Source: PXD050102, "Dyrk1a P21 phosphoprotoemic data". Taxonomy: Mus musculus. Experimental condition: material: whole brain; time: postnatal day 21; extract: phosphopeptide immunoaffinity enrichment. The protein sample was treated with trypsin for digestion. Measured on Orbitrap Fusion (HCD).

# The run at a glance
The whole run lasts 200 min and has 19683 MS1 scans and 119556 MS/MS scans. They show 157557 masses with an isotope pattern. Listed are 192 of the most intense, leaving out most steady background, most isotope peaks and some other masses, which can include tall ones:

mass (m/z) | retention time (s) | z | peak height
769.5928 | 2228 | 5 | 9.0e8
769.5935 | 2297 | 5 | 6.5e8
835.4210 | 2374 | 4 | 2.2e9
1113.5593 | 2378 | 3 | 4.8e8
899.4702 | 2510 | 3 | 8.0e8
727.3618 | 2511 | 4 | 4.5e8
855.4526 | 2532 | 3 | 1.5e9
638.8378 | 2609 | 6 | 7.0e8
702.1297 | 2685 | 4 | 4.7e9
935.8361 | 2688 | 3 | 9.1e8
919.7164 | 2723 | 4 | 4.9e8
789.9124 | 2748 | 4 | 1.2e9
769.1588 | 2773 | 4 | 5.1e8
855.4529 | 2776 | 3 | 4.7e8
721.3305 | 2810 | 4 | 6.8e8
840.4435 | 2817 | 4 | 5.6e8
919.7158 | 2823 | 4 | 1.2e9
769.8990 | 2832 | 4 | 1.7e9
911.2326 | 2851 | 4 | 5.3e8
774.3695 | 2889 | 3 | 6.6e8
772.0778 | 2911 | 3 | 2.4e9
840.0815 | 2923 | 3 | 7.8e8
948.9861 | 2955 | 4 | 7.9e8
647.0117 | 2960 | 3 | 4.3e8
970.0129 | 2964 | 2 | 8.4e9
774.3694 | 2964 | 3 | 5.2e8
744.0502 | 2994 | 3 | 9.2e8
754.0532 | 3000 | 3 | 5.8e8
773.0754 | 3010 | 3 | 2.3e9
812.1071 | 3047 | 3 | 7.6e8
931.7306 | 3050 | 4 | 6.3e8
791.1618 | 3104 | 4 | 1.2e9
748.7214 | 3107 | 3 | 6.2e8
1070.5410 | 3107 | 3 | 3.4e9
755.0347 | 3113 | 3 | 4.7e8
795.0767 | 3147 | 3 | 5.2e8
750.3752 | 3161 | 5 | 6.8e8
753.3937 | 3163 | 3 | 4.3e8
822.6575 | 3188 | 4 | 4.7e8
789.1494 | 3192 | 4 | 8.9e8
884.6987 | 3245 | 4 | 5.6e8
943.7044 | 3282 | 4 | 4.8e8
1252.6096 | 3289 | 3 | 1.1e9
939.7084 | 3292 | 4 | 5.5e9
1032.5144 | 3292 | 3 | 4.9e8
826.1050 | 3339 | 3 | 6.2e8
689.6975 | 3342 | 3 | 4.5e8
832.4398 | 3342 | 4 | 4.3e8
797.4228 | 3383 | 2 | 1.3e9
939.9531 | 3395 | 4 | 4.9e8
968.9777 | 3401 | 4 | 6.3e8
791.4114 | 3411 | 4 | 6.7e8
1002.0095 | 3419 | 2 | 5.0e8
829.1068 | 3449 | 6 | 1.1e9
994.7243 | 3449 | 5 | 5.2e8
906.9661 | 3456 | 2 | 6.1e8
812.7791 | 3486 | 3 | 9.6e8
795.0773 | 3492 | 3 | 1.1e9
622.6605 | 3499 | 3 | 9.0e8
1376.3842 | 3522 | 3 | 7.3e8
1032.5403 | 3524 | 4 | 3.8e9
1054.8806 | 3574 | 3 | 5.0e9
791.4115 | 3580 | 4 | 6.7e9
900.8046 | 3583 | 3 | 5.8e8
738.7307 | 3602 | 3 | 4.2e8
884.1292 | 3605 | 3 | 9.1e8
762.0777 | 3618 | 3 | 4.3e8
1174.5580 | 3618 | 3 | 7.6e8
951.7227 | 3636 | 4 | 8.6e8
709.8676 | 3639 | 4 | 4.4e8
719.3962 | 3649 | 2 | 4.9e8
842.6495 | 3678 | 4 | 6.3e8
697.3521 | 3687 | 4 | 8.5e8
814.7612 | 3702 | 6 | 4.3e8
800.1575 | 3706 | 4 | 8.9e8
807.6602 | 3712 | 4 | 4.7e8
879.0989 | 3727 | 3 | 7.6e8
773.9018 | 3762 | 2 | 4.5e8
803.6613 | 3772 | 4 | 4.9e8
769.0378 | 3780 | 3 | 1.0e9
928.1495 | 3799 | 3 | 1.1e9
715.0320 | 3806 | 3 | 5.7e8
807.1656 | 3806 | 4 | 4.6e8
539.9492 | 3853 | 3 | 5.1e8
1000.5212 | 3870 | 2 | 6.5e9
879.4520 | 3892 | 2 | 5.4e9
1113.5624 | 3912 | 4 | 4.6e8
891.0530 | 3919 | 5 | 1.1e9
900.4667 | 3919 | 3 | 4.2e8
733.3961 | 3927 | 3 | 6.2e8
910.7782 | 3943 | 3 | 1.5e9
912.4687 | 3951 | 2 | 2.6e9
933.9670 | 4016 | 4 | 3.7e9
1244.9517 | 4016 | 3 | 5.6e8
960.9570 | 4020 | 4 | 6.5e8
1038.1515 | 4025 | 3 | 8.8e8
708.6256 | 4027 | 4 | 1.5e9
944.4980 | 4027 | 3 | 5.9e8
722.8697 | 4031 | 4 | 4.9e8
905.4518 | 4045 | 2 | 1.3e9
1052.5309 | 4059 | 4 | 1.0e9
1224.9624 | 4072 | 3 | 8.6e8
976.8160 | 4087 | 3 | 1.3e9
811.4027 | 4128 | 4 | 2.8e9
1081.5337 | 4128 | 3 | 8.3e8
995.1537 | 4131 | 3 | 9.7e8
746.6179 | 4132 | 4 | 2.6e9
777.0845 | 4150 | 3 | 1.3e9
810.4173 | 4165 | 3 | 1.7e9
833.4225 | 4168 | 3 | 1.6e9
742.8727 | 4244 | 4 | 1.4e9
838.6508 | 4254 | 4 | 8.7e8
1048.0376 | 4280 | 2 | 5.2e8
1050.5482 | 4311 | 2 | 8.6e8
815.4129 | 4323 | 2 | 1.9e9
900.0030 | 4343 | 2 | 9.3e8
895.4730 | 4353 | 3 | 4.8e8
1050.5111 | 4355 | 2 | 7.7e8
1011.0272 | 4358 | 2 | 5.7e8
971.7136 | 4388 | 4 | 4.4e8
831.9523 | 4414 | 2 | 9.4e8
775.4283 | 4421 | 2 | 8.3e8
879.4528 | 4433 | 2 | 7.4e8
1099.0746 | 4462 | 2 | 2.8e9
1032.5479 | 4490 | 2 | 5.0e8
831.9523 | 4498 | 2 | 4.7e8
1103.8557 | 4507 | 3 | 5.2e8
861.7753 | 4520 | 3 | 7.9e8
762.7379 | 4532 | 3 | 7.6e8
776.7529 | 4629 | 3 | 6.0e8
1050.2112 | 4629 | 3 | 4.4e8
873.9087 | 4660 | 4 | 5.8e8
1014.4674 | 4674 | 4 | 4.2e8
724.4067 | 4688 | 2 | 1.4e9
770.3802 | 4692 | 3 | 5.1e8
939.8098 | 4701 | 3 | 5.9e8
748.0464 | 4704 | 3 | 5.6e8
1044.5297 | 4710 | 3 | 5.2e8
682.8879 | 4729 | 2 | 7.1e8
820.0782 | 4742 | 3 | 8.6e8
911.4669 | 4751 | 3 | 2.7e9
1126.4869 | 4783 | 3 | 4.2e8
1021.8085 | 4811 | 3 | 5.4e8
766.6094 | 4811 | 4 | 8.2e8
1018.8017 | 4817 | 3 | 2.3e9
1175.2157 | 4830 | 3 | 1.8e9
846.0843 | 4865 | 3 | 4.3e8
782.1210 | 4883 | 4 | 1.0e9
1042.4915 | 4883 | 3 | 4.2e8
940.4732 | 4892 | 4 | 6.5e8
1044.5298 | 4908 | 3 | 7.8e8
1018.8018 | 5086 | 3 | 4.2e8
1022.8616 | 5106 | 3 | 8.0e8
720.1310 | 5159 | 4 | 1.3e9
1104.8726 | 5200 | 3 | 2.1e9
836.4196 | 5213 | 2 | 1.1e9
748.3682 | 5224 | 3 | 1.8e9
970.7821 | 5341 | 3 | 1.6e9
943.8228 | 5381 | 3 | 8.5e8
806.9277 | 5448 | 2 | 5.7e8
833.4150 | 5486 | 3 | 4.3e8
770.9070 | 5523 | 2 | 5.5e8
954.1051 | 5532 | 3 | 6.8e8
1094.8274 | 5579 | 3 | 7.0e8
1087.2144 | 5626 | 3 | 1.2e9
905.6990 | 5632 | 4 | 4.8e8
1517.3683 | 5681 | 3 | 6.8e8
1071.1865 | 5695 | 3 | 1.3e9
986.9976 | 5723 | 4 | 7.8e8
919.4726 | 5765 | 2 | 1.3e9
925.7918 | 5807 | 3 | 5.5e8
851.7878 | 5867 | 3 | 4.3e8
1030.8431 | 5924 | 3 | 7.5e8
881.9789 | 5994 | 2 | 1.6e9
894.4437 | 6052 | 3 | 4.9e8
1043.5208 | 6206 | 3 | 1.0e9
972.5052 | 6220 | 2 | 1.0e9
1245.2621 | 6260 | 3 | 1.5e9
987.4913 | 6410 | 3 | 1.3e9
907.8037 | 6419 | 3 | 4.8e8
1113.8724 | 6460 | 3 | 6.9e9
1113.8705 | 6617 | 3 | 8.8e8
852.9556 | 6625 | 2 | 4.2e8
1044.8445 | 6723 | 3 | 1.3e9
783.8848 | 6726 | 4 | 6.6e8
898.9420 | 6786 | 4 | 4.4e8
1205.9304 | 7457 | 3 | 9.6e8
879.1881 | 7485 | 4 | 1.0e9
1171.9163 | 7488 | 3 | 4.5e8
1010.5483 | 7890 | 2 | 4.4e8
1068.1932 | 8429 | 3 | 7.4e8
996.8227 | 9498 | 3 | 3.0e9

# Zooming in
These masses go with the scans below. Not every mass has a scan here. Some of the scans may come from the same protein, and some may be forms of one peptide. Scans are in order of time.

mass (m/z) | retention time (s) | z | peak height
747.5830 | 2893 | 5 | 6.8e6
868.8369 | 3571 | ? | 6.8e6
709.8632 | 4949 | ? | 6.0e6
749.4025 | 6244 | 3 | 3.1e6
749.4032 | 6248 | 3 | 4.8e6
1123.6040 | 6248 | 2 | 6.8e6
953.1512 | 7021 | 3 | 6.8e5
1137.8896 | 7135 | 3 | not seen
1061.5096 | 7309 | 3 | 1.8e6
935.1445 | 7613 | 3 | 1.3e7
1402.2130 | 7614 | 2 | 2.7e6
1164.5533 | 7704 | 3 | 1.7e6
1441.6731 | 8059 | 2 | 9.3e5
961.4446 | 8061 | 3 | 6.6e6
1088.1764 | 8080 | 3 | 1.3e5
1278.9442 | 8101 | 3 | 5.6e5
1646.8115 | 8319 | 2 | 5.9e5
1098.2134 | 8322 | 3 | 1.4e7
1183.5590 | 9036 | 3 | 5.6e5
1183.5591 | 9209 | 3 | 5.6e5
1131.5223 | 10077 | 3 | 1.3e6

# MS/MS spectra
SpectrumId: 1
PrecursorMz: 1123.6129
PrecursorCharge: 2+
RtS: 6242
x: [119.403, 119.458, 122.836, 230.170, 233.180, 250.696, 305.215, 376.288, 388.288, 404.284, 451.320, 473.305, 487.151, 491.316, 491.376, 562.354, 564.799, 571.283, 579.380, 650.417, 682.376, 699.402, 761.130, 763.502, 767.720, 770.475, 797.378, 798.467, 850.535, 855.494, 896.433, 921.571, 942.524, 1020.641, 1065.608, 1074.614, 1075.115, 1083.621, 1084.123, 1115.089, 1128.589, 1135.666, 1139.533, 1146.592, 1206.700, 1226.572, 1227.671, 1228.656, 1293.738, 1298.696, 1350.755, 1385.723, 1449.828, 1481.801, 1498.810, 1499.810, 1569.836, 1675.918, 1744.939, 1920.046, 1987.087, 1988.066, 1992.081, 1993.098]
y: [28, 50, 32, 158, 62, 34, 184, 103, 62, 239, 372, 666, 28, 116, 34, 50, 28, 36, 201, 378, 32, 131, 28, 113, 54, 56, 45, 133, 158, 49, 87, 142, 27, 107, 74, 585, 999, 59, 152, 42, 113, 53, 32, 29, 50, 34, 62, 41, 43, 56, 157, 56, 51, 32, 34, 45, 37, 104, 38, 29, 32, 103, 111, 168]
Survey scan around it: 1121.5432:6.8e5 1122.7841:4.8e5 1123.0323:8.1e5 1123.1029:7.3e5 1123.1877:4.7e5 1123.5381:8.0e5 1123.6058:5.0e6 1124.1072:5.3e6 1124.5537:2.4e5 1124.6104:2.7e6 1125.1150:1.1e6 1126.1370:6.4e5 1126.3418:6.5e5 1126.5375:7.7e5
Hits:
- (tmtpro)-VS(ph)PEVGSADVASIAQK(tmtpro), 90%
From: WASH complex subunit 2 (Washc2, Q6PGL7)
Peak identities: 1075.115 = p-H3PO4²⁺ iso1; 473.305 = b2-H3PO4; 1074.614 = p-H3PO4²⁺; 650.417 = y3; 451.320 = y1; 404.284 = b1; 579.380 = y2; 305.215 = tag ion; 850.535 = y5; 1350.755 = y11; 921.571 = y6; 798.467 = b5-H3PO4; 699.402 = b4-H3PO4; 1128.589 = b9-H3PO4; 763.502 = y4; 1020.641 = y7; 1675.918 = y14; 376.288 = a1; 1385.723 = b12-H3PO4; 1298.696 = b11-H3PO4; 1135.666 = y8; 1449.828 = y12; 562.354 = y2-NH3; 1206.700 = y9; 855.494 = b6-H3PO4; 1499.810 = b13-H3PO4 iso1; 797.378 = b4; 1293.738 = y10; 1115.089 = p-NH3²⁺; 1744.939 = y15-H3PO4; 1569.836 = b14-H3PO4; 571.283 = b2; 1498.810 = b13-H3PO4; 1226.572 = b9; 942.524 = b7-H3PO4

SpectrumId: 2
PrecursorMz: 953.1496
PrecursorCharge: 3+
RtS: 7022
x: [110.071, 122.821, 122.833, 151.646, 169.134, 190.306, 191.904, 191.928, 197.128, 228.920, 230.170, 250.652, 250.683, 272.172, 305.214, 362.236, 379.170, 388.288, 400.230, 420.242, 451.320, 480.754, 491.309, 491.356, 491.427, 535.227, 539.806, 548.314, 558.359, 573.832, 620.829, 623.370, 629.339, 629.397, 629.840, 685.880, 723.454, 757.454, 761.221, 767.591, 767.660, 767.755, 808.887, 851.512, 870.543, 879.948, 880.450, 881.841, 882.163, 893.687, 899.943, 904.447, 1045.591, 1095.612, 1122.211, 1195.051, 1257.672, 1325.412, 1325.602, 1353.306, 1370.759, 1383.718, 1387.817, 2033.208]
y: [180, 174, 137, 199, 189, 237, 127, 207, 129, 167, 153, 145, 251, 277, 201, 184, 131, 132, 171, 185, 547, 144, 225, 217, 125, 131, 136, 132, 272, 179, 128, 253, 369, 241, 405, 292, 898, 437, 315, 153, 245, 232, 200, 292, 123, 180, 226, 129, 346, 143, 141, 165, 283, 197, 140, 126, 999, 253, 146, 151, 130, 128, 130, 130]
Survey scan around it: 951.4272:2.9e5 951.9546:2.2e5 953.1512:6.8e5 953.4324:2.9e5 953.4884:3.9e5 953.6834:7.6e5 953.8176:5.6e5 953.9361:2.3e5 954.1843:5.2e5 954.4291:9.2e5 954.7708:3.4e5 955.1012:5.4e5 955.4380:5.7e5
Hits:
- (tmtpro)-GPVAQLS(ph)S(ph)SPVLPN(deam)GHQPLLQPR, 90%
From: WASH complex subunit 2 (Washc2, Q6PGL7)
Peak identities: 1257.672 = y11; 723.454 = y6; 757.454 = b5; 629.840 = y11²⁺ iso1; 629.339 = y11²⁺; 851.512 = y7; 685.880 = y12²⁺; 1045.591 = y9; 272.172 = y2; 558.359 = b3; 629.397 = b4; 305.214 = tag ion; 362.236 = b1; 110.071 = imm(H); 400.230 = y3; 535.227 = internal-PN(deam)GHQ; 1370.759 = y12; 620.829 = y11-NH3²⁺; 870.543 = b6

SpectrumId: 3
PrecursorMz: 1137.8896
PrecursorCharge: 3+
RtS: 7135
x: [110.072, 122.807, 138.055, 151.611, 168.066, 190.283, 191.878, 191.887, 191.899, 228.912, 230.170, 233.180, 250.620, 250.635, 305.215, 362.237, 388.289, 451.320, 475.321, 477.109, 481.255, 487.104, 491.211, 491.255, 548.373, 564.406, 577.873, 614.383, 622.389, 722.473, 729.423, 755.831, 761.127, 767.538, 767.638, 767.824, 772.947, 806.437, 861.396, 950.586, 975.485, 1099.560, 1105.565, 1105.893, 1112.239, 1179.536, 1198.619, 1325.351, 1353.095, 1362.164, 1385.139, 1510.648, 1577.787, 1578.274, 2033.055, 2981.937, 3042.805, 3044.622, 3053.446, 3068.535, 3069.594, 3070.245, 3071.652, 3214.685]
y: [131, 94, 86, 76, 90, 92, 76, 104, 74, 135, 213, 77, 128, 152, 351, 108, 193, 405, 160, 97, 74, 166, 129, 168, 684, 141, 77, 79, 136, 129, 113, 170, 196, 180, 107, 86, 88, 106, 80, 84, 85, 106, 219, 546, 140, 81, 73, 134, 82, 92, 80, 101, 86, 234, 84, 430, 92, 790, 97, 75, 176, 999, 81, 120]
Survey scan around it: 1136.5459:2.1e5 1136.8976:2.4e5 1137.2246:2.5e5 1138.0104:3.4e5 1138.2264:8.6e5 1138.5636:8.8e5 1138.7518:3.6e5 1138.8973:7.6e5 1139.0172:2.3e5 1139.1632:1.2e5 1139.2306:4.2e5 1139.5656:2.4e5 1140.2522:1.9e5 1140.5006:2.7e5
Hits:
- (tmtpro)-GLFS(ph)DEEDSEDLFSSQSSSK(tmtpro)PK(tmtpro), 90%
From: WASH complex subunit 2 (Washc2, Q6PGL7)
Peak identities: 548.373 = y2; 451.320 = y1; 305.215 = tag ion; 475.321 = b2; 622.389 = b3; 362.237 = b1; 806.437 = b5-H3PO4; 1510.648 = b11-H3PO4; 577.873 = y5²⁺

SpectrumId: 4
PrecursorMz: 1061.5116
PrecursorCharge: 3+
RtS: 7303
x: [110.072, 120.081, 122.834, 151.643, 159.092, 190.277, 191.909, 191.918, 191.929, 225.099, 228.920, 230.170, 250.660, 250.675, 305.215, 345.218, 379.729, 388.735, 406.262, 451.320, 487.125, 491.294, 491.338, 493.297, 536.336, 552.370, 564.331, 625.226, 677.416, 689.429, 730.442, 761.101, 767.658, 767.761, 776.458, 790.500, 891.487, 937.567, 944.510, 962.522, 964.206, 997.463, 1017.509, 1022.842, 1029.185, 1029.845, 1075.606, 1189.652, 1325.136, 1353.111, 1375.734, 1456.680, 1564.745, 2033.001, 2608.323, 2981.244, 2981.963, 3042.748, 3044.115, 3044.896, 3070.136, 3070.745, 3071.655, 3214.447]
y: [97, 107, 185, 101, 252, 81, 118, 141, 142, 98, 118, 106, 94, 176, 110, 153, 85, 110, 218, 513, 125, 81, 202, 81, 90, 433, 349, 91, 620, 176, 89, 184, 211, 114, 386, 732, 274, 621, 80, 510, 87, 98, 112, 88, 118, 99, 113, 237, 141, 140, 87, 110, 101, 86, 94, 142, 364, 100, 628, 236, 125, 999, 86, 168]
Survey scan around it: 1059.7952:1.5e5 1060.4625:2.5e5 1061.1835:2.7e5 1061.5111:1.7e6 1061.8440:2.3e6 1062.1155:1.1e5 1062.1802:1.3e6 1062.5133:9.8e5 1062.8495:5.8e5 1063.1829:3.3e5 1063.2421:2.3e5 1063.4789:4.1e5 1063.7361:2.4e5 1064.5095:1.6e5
Hits:
- (tmtpro)-TSALLFSS(ph)DEEDQWNIADSHTK(tmtpro), 60%
- (tmtpro)-TSALLFS(ph)SDEEDQWNIADSHTK(tmtpro), 35%
From: WASH complex subunit 2 (Washc2, Q6PGL7)
Peak identities, taking the likeliest candidate: 790.500 = b5; 937.567 = b6; 677.416 = b4; 451.320 = y1; 962.522 = y6; 552.370 = y2; 776.458 = y4; 564.331 = b3; 891.487 = y5; 159.092 = imm(W); 1189.652 = y8; 406.262 = b1; 689.429 = y3; 345.218 = y3²⁺; 1075.606 = y7; 305.215 = tag ion; 388.735 = y4²⁺; 120.081 = imm(F); 225.099 = internal-SH; 110.072 = imm(H); 536.336 = a3; 1375.734 = y9; 379.729 = y4-H2O²⁺; 493.297 = b2; 944.510 = y6-H2O

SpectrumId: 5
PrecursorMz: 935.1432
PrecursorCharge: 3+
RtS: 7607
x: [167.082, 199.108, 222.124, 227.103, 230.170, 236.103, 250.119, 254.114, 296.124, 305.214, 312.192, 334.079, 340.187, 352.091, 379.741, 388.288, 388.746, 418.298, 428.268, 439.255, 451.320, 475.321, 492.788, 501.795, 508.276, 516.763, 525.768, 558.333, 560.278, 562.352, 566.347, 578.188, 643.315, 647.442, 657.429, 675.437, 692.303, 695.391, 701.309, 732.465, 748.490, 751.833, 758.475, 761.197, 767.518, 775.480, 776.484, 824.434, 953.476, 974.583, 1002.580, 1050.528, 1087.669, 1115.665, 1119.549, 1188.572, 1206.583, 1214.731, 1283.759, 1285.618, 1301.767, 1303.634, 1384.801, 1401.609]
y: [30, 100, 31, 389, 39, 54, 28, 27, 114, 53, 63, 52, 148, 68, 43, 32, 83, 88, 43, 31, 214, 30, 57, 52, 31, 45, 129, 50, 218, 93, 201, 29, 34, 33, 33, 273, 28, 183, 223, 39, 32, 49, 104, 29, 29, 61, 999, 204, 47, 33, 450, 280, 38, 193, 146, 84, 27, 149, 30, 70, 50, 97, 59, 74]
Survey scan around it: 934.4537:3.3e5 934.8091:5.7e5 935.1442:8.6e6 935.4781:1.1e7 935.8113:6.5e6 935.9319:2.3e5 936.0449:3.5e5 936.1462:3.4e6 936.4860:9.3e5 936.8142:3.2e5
Hits:
- (tmtpro)-LGSLTPEIVSTPSS(ph)PEEEDK(tmtpro), 90%
- (tmtpro)-LGSLTPEIVSTPS(ph)SPEEEDK(tmtpro), 10%
From: UBX domain-containing protein 2B (Ubxn2b, Q0KL01)
Peak identities, taking the likeliest candidate: 776.484 = b5; 1002.580 = b7; 227.103 = internal-PE; 1050.528 = y6; 675.437 = b4; 701.309 = y9²⁺; 560.278 = y7-H3PO4²⁺; 451.320 = y1; 824.434 = y4; 566.347 = y2; 1115.665 = b8; 695.391 = y3; 1214.731 = b9; 340.187 = internal-PEI; 1119.549 = y7-H3PO4; 525.768 = y6²⁺; 758.475 = b5-H2O; 199.108 = internal-TP; 1303.634 = y9-H3PO4; 562.352 = b3; 418.298 = b1; 1401.609 = y9; 352.091 = internal-PSS(ph); 312.192 = internal-LTP; 1384.801 = b11-H2O; 305.214 = tag ion; 334.079 = internal-PSS(ph)-H2O; 1301.767 = b10; 751.833 = y10²⁺; 953.476 = y5; 516.763 = y6-H2O²⁺; 1087.669 = a8; 657.429 = b4-H2O; 974.583 = a7; 647.442 = a4; 748.490 = a5; 439.255 = internal-PEIV; 1283.759 = b10-H2O; 475.321 = b2; 578.188 = internal-PSS(ph)PE; 692.303 = y9-H2O²⁺; 1206.583 = y8-H3PO4

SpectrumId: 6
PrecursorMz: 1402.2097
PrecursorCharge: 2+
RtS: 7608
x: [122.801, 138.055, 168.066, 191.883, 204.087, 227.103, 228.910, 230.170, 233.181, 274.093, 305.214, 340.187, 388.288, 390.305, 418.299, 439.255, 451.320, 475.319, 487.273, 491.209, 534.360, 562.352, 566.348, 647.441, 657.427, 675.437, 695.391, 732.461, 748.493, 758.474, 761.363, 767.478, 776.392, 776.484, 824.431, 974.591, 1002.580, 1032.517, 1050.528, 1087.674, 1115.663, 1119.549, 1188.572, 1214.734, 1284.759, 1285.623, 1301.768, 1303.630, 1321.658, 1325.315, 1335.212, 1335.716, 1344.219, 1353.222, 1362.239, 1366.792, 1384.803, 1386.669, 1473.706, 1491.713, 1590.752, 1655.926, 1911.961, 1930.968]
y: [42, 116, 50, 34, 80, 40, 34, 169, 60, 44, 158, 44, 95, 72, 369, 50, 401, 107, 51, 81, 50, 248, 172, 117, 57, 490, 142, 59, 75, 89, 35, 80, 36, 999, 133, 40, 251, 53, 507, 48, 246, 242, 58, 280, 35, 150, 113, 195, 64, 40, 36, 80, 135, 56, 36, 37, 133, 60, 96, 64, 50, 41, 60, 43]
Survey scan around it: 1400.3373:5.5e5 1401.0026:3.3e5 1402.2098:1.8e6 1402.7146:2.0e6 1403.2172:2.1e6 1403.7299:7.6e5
The same neutral mass as scan 5, in a different charge state and at about the same time. Recurring here: that scan's b8, b9, b10, y1, y2, y3, y4 and y6.
Hits:
- (tmtpro)-LGSLTPEIVSTPSS(ph)PEEEDK(tmtpro), 65%
- (tmtpro)-LGSLTPEIVST(ph)PSSPEEEDK(tmtpro), 25%
- (tmtpro)-LGSLTPEIVSTPS(ph)SPEEEDK(tmtpro), 5%
From: UBX domain-containing protein 2B (Ubxn2b, Q0KL01)
Peak identities, taking the likeliest candidate: 776.484 = b5; 1050.528 = y6; 675.437 = b4; 451.320 = y1; 418.299 = b1; 1214.734 = b9; 1002.580 = b7; 562.352 = b3; 1115.663 = b8; 1119.549 = y7-H3PO4; 1303.630 = y9-H3PO4; 566.348 = y2; 305.214 = tag ion; 695.391 = y3; 824.431 = y4; 1384.803 = b11-H2O; 647.441 = a4; 1301.768 = b10; 475.319 = b2; 758.474 = b5-H2O; 748.493 = a5; 390.305 = a1; 1491.713 = y11-H3PO4; 657.427 = b4-H2O; 1353.222 = p-H3PO4²⁺; 1032.517 = y6-H2O; 534.360 = a3; 439.255 = internal-PEIV; 1087.674 = a8; 340.187 = internal-PEI; 1655.926 = b14-H3PO4; 227.103 = internal-PE; 974.591 = a7

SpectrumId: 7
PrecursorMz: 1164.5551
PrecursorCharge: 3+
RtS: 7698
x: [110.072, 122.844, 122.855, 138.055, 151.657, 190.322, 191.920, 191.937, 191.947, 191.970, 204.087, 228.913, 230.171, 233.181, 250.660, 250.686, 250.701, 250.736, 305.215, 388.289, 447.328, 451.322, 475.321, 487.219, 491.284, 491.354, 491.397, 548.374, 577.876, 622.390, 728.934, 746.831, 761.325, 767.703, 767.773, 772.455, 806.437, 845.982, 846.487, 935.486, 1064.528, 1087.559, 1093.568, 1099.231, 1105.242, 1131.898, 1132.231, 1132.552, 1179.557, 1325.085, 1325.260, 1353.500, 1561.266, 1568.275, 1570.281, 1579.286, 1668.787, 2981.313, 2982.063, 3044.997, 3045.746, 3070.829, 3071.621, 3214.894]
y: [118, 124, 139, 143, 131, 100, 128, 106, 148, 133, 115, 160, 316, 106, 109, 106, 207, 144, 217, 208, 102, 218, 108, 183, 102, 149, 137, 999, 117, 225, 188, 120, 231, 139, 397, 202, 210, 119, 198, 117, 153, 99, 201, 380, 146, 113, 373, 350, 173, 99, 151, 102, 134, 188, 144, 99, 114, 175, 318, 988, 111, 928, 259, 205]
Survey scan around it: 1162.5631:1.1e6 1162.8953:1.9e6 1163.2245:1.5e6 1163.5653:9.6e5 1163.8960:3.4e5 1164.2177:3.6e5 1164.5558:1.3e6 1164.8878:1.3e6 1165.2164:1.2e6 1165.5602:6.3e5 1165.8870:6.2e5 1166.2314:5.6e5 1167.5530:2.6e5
Relative to scan 3, the neutral mass is about 80.00 Da heavier. Shared peaks include that scan's b2, b3, y1, y2 and y5²⁺.
Hits:
- (tmtpro)-GLFS(ph)DEEDS(ph)EDLFSSQSSSK(tmtpro)PK(tmtpro), 95%
From: WASH complex subunit 2 (Washc2, Q6PGL7)
Peak identities: 548.374 = y2; 1132.231 = p-H3PO4³⁺ iso1; 622.390 = b3; 451.322 = y1; 305.215 = tag ion; 806.437 = b5-H3PO4; 772.455 = y9²⁺; 846.487 = y10²⁺ iso1; 728.934 = y8²⁺; 1179.557 = b8-H3PO4; 1064.528 = b7-H3PO4; 845.982 = y10²⁺; 577.876 = y5²⁺; 935.486 = b6-H3PO4; 1131.898 = p-H3PO4³⁺; 475.321 = b2; 447.328 = a2

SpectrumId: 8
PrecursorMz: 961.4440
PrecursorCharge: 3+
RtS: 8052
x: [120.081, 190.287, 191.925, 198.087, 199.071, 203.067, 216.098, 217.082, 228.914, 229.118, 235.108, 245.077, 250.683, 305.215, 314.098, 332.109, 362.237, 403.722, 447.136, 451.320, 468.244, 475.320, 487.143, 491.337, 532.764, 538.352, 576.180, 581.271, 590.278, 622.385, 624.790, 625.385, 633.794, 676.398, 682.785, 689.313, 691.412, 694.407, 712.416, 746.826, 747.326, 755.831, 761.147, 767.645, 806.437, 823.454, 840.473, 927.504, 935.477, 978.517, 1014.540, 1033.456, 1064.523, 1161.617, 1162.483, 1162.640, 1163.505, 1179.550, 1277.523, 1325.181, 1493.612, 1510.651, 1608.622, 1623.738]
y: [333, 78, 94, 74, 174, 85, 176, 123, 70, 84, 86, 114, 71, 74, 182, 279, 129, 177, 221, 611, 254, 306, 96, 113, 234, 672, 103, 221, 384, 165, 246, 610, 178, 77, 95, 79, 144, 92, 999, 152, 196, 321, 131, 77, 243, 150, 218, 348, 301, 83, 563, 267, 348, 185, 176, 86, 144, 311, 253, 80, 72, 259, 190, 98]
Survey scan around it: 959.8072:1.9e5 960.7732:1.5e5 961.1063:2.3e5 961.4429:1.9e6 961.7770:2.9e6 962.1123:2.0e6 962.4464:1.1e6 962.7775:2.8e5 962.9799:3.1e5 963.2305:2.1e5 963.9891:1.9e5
Relative to scan 3, the neutral mass is about 529.34 Da lighter. Shared peaks include that scan's b1, b2, b3 and y1.
Hits:
- (tmtpro)-GLFS(ph)DEEDSEDLFSSQSSSK(tmtpro), 99%
From: WASH complex subunit 2 (Washc2, Q6PGL7)
Peak identities: 712.416 = y4; 538.352 = y2; 451.320 = y1; 625.385 = y3; 1014.540 = y7; 927.504 = y6; 1064.523 = b7-H3PO4; 120.081 = imm(F); 1179.550 = b8-H3PO4; 475.320 = b2; 935.477 = b6-H3PO4; 332.109 = internal-EDS; 1033.456 = b6; 1510.651 = b11-H3PO4; 1277.523 = b8; 806.437 = b5-H3PO4; 447.136 = internal-DSED; 840.473 = y5; 1608.622 = b11; 1161.617 = y8; 314.098 = internal-EDS-H2O; 216.098 = internal-SQ; 1162.483 = b7; 199.071 = internal-SE-H2O; 622.385 = b3; 823.454 = y5-NH3; 691.412 = b4-H3PO4; 362.237 = b1; 217.082 = internal-SE; 245.077 = internal-DE; 1623.738 = b12-H3PO4; 694.407 = y4-H2O; 235.108 = internal-FS; 203.067 = internal-DS; 229.118 = internal-DL; 198.087 = internal-SQ-H2O; 305.215 = tag ion; 1493.612 = b10

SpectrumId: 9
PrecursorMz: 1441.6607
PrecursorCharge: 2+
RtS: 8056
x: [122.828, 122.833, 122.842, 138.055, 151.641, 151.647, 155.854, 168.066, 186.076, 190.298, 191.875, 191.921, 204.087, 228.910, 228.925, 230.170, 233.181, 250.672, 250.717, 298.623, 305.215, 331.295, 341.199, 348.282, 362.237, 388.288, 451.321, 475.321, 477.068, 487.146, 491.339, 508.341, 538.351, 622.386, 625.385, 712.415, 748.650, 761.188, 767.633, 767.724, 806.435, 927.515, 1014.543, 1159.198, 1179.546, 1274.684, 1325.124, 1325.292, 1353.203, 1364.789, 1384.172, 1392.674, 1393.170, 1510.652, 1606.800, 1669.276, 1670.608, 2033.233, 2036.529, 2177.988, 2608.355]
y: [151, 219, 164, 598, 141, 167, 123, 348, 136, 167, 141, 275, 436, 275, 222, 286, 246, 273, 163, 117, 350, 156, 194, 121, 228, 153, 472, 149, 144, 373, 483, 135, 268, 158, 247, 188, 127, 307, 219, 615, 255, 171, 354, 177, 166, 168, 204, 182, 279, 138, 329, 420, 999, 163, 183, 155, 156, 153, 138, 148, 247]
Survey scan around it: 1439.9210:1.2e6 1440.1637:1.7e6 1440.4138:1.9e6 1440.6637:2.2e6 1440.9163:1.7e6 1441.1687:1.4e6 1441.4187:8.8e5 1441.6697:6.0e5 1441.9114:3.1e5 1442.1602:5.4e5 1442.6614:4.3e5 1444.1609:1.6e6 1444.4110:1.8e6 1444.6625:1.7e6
The same neutral mass as scan 8, in a different charge state and at about the same time. The peaks in common include scan 8's b2, b3, y1, y2, y3, y4, y6 and y7.
Hits:
- (tmtpro)-GLFS(ph)DEEDSEDLFSSQSSSK(tmtpro), 98%
From: WASH complex subunit 2 (Washc2, Q6PGL7)
Peak identities: 1393.170 = p-H3PO4²⁺ iso1; 451.321 = y1; 1392.674 = p-H3PO4²⁺; 1014.543 = y7; 305.215 = tag ion; 538.351 = y2; 806.435 = b5-H3PO4; 625.385 = y3; 362.237 = b1; 712.415 = y4; 927.515 = y6; 1274.684 = y9; 1179.546 = b8-H3PO4; 1510.652 = b11-H3PO4; 622.386 = b3; 475.321 = b2

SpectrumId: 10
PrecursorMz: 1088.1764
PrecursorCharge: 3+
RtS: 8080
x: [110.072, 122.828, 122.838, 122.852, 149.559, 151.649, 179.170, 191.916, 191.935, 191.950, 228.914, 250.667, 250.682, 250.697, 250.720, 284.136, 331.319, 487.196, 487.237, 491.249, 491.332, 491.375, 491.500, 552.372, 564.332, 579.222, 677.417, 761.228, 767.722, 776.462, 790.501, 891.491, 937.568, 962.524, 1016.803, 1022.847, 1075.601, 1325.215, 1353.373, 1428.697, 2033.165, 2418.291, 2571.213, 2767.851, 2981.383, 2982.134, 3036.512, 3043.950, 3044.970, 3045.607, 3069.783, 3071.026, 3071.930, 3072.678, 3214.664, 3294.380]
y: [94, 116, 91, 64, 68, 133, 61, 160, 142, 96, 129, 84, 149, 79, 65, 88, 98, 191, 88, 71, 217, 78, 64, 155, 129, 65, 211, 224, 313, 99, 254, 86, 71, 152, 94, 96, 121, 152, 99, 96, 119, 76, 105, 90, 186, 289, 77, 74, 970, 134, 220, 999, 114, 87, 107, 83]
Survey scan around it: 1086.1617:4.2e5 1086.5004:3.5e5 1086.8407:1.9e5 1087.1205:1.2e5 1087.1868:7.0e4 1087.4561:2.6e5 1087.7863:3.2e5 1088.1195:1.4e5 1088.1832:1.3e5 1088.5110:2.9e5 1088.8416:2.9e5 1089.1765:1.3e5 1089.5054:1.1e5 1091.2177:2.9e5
Hits:
- (tmtpro)-TSALLFS(ph)S(ph)DEEDQWNIADSHTK(tmtpro), 90%
From: WASH complex subunit 2 (Washc2, Q6PGL7)
Peak identities: 790.501 = b5; 677.417 = b4; 552.372 = y2; 962.524 = y6; 564.332 = b3; 1075.601 = y7; 776.462 = y4; 110.072 = imm(H); 891.491 = y5; 937.568 = b6

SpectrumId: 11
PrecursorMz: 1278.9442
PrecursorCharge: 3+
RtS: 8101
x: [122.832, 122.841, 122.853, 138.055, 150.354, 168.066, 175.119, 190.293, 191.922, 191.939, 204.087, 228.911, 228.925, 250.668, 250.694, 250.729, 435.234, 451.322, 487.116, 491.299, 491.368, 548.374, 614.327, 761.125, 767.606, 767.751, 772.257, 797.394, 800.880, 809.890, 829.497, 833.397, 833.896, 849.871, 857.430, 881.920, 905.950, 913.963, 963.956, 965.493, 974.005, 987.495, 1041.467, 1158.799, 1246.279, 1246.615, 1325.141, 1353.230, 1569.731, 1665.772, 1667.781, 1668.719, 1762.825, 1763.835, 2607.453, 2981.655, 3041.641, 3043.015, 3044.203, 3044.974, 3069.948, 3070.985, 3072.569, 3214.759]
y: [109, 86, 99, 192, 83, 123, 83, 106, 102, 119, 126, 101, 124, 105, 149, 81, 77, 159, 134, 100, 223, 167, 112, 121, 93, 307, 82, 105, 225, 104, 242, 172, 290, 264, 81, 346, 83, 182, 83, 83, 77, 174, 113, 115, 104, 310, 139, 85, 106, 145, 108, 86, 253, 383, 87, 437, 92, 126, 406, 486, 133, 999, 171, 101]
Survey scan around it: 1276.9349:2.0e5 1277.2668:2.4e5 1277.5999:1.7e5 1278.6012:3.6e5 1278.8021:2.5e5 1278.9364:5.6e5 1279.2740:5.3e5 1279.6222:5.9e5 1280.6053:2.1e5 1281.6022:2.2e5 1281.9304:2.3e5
Hits:
- (tmtpro)-ERRT(ph)PADDEEDILFPPPTLTDEDFSPFGSR isolated at M+1, 90%
From: WASH complex subunit 2 (Washc2, Q6PGL7)
Peak identities: 1763.835 = y16 iso1; 881.920 = y16²⁺; 833.896 = y15²⁺ iso1; 849.871 = b11²⁺; 1762.825 = y16; 829.497 = b4-H3PO4; 800.880 = b11-H3PO4²⁺; 913.963 = b13-H3PO4²⁺; 987.495 = b14-H3PO4²⁺; 833.397 = y15²⁺; 1665.772 = y15; 1041.467 = y9; 614.327 = b8-H3PO4²⁺; 797.394 = y7; 175.119 = y1; 857.430 = b12-H3PO4²⁺

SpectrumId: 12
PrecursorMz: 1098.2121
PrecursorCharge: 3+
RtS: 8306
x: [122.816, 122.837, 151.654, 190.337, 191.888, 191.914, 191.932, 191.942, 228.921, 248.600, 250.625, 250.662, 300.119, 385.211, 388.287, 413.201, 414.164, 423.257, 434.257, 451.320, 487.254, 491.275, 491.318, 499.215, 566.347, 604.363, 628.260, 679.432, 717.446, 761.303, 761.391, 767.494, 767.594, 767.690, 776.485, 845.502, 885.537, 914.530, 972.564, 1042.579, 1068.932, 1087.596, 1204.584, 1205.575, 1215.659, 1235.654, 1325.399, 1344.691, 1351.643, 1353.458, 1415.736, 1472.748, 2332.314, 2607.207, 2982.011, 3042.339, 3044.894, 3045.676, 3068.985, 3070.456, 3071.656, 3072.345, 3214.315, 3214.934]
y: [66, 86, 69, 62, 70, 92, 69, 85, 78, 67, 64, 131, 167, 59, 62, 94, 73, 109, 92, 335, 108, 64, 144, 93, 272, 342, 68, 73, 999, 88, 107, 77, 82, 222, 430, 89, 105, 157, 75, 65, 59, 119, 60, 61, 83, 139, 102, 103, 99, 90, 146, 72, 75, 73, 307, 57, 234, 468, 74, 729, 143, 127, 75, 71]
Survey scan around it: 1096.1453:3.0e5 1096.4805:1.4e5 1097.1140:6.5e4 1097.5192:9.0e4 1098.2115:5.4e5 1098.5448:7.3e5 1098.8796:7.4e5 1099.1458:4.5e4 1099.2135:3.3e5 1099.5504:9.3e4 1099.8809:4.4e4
Hits:
- (tmtpro)-EGLLPASDQEAGGPSDIFSSSS(ph)PLDK(tmtpro), 95%
From: WASH complex subunit 2 (Washc2, Q6PGL7)
Peak identities: 717.446 = b4; 776.485 = y4; 604.363 = b3; 451.320 = y1; 566.347 = y2; 300.119 = internal-PSD; 1415.736 = b11; 1087.596 = b8; 423.257 = y5-H3PO4²⁺; 885.537 = b6; 1344.691 = b10; 1351.643 = y9; 413.201 = internal-PSDI; 499.215 = internal-PASDQ; 434.257 = b1; 845.502 = y5-H3PO4; 1215.659 = b9; 972.564 = b7; 679.432 = y3; 1472.748 = b12; 628.260 = internal-PASDQE; 491.275 = b2; 1204.584 = y8

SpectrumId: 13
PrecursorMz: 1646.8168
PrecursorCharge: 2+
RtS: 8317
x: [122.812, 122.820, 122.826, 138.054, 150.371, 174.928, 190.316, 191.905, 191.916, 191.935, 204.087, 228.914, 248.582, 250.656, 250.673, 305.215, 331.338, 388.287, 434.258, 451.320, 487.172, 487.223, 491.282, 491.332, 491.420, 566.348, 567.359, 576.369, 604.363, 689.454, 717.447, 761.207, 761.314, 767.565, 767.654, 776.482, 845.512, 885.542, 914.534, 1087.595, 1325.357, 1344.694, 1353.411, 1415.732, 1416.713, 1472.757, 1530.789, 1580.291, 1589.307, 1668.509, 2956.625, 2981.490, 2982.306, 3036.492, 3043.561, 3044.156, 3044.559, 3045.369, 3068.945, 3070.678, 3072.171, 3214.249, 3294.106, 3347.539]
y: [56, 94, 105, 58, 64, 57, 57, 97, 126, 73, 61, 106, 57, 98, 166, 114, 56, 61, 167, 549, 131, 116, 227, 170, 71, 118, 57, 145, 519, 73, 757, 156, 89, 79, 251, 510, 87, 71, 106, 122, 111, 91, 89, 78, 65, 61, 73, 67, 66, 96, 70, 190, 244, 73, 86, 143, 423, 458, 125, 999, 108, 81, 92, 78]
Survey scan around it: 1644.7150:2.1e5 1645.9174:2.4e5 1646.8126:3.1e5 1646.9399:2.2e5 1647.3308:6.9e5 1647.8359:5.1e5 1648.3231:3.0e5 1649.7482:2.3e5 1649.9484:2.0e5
Same neutral mass as scan 12, at another charge and at about the same time. Shared peaks include scan 12's b6, b8, b10, b11, b12, y1, y2 and y4.
Hits:
- (tmtpro)-EGLLPASDQEAGGPSDIFSSSS(ph)PLDK(tmtpro), 90%
From: WASH complex subunit 2 (Washc2, Q6PGL7)
Peak identities: 717.447 = b4; 451.320 = y1; 604.363 = b3; 776.482 = y4; 491.282 = b2; 434.258 = b1; 576.369 = a3; 1087.595 = b8; 566.348 = y2; 305.215 = tag ion; 1344.694 = b10; 845.512 = y5-H3PO4; 1415.732 = b11; 689.454 = a4; 885.542 = b6; 1472.757 = b12

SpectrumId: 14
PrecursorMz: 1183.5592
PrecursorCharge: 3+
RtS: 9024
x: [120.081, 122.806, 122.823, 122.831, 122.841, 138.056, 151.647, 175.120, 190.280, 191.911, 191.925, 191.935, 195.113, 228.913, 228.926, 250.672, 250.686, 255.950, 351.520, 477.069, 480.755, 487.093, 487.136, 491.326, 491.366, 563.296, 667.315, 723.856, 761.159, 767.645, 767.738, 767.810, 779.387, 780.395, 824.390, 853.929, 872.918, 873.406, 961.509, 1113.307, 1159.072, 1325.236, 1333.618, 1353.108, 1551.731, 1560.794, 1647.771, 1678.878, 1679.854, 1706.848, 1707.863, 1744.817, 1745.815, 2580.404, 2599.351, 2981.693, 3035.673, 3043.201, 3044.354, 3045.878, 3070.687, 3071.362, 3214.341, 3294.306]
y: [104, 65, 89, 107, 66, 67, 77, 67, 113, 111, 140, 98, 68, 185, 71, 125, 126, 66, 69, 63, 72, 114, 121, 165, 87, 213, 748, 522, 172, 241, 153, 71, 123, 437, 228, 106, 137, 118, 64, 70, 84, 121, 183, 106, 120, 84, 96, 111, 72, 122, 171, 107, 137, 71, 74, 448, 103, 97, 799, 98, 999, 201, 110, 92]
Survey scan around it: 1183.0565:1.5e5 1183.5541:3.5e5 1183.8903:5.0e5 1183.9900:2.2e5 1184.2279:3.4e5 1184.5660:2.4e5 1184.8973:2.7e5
Hits:
- (tmtpro)-RTPADDEEDILFPPPTLTDEDFS(ph)PFGSR, 90%
From: WASH complex subunit 2 (Washc2, Q6PGL7)
Peak identities: 667.315 = b9²⁺; 723.856 = b10²⁺; 780.395 = b11²⁺; 824.390 = y15-H3PO4²⁺; 563.296 = y5; 1333.618 = b9; 1707.863 = b12 iso1; 1745.815 = y16-H3PO4 iso1; 872.918 = y16-H3PO4²⁺; 779.387 = y7-H3PO4; 1706.848 = b12; 1744.817 = y16-H3PO4; 853.929 = b12²⁺; 120.081 = imm(F); 1647.771 = y15-H3PO4; 480.755 = b6²⁺; 767.810 = y13-NH3²⁺; 175.120 = y1

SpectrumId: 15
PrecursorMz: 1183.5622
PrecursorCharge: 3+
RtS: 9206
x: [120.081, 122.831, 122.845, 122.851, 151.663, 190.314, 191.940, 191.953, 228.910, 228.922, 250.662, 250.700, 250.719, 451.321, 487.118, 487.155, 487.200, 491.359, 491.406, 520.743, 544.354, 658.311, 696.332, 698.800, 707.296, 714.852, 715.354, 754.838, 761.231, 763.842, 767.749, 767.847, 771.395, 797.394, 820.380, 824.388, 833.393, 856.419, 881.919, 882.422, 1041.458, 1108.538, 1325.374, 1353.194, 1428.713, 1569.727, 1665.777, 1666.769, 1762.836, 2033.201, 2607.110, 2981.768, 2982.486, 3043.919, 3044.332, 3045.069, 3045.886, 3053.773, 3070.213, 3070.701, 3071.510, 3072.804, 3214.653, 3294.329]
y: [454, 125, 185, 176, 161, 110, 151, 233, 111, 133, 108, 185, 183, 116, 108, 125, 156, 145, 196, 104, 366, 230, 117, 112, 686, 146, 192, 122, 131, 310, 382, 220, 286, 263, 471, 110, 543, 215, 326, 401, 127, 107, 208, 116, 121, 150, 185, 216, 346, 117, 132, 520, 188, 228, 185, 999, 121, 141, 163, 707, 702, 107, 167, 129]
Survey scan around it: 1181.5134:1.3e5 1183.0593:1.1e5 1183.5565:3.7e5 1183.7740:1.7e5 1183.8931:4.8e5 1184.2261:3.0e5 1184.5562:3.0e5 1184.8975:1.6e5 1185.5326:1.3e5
Hits:
- (tmtpro)-RT(ph)PADDEEDILFPPPTLTDEDFSPFGSR, 90%
From: WASH complex subunit 2 (Washc2, Q6PGL7)
Peak identities: 707.296 = b9²⁺; 833.393 = y15²⁺; 820.380 = b11²⁺; 120.081 = imm(F); 882.422 = y16²⁺ iso1; 544.354 = b2-H3PO4; 1762.836 = y16; 881.919 = y16²⁺; 763.842 = b10²⁺; 771.395 = b11-H3PO4²⁺; 797.394 = y7; 658.311 = b9-H3PO4²⁺; 1666.769 = y15 iso1; 715.354 = b10-H3PO4²⁺ iso1; 1665.777 = y15; 714.852 = b10-H3PO4²⁺; 1041.458 = y9; 754.838 = b10-H2O²⁺; 1428.713 = b10-H3PO4; 824.388 = y15-H2O²⁺; 520.743 = b6²⁺

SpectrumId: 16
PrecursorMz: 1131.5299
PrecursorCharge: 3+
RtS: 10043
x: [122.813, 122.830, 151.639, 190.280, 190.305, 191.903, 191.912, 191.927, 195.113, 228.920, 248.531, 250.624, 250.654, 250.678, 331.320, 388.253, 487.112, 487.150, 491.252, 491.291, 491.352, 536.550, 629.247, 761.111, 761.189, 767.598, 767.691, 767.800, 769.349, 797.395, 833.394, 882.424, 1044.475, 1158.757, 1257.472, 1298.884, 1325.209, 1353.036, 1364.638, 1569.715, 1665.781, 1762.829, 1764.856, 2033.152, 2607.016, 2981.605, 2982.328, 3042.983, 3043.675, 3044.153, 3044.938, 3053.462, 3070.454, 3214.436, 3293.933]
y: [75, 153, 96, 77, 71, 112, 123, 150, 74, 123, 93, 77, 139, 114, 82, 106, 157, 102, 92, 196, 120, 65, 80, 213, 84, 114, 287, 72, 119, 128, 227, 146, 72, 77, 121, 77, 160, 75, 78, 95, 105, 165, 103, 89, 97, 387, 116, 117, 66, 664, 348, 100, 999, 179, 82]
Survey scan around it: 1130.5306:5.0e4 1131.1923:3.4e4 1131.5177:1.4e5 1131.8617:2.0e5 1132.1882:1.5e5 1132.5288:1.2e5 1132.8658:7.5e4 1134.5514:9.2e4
Against scan 15, the neutral mass is about 156.10 Da lighter. Recurring here: scan 15's y7, y15, y15²⁺ and y16.
Hits:
- (tmtpro)-T(ph)PADDEEDILFPPPTLTDEDFSPFGSR, 60%
From: WASH complex subunit 2 (Washc2, Q6PGL7), if the peptide is right
Peak identities: 833.394 = y15²⁺; 1762.829 = y16; 797.395 = y7; 769.349 = b4; 1665.781 = y15; 1044.475 = b7-H3PO4

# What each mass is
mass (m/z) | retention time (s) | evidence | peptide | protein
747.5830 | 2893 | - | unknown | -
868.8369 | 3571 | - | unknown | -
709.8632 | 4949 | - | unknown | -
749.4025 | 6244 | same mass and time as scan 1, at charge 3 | (tmtpro)-VS(ph)PEVGSADVASIAQK(tmtpro) | Washc2
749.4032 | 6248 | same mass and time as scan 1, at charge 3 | (tmtpro)-VS(ph)PEVGSADVASIAQK(tmtpro) | Washc2
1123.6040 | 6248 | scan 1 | (tmtpro)-VS(ph)PEVGSADVASIAQK(tmtpro) | Washc2
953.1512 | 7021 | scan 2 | (tmtpro)-GPVAQLS(ph)S(ph)SPVLPN(deam)GHQPLLQPR | Washc2
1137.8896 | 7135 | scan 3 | (tmtpro)-GLFS(ph)DEEDSEDLFSSQSSSK(tmtpro)PK(tmtpro) | Washc2
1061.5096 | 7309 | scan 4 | (tmtpro)-TSALLFSS(ph)DEEDQWNIADSHTK(tmtpro) (site uncertain) | Washc2
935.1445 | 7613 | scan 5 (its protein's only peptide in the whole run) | (tmtpro)-LGSLTPEIVSTPSS(ph)PEEEDK(tmtpro) (site uncertain) | Ubxn2b (rests on one peptide)
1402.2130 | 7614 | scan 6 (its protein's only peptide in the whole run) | (tmtpro)-LGSLTPEIVSTPSS(ph)PEEEDK(tmtpro) (site uncertain) | Ubxn2b (rests on one peptide)
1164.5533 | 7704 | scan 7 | (tmtpro)-GLFS(ph)DEEDS(ph)EDLFSSQSSSK(tmtpro)PK(tmtpro) | Washc2
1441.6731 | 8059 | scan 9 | (tmtpro)-GLFS(ph)DEEDSEDLFSSQSSSK(tmtpro) | Washc2
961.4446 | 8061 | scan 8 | (tmtpro)-GLFS(ph)DEEDSEDLFSSQSSSK(tmtpro) | Washc2
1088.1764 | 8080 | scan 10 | (tmtpro)-TSALLFS(ph)S(ph)DEEDQWNIADSHTK(tmtpro) | Washc2
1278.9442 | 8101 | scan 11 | (tmtpro)-ERRT(ph)PADDEEDILFPPPTLTDEDFSPFGSR isolated at M+1 | Washc2
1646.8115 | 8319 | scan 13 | (tmtpro)-EGLLPASDQEAGGPSDIFSSSS(ph)PLDK(tmtpro) | Washc2
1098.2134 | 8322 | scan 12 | (tmtpro)-EGLLPASDQEAGGPSDIFSSSS(ph)PLDK(tmtpro) | Washc2
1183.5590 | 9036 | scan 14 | (tmtpro)-RTPADDEEDILFPPPTLTDEDFS(ph)PFGSR | Washc2
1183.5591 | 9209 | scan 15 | (tmtpro)-RT(ph)PADDEEDILFPPPTLTDEDFSPFGSR | Washc2
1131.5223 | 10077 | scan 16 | (tmtpro)-T(ph)PADDEEDILFPPPTLTDEDFSPFGSR (uncertain) | Washc2, if the peptide is right

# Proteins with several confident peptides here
- Scans 1, 2, 3, 4, 7, 8, 9, 10, 11, 12, 13, 14 and 15: 8 peptides of WASH complex subunit 2 (Washc2, Q6PGL7). These scans cover residues 319-348, 530-551, 607-628, 746-787 and 1059-1081 of its 1334 residues. Scan 16 may belong here too.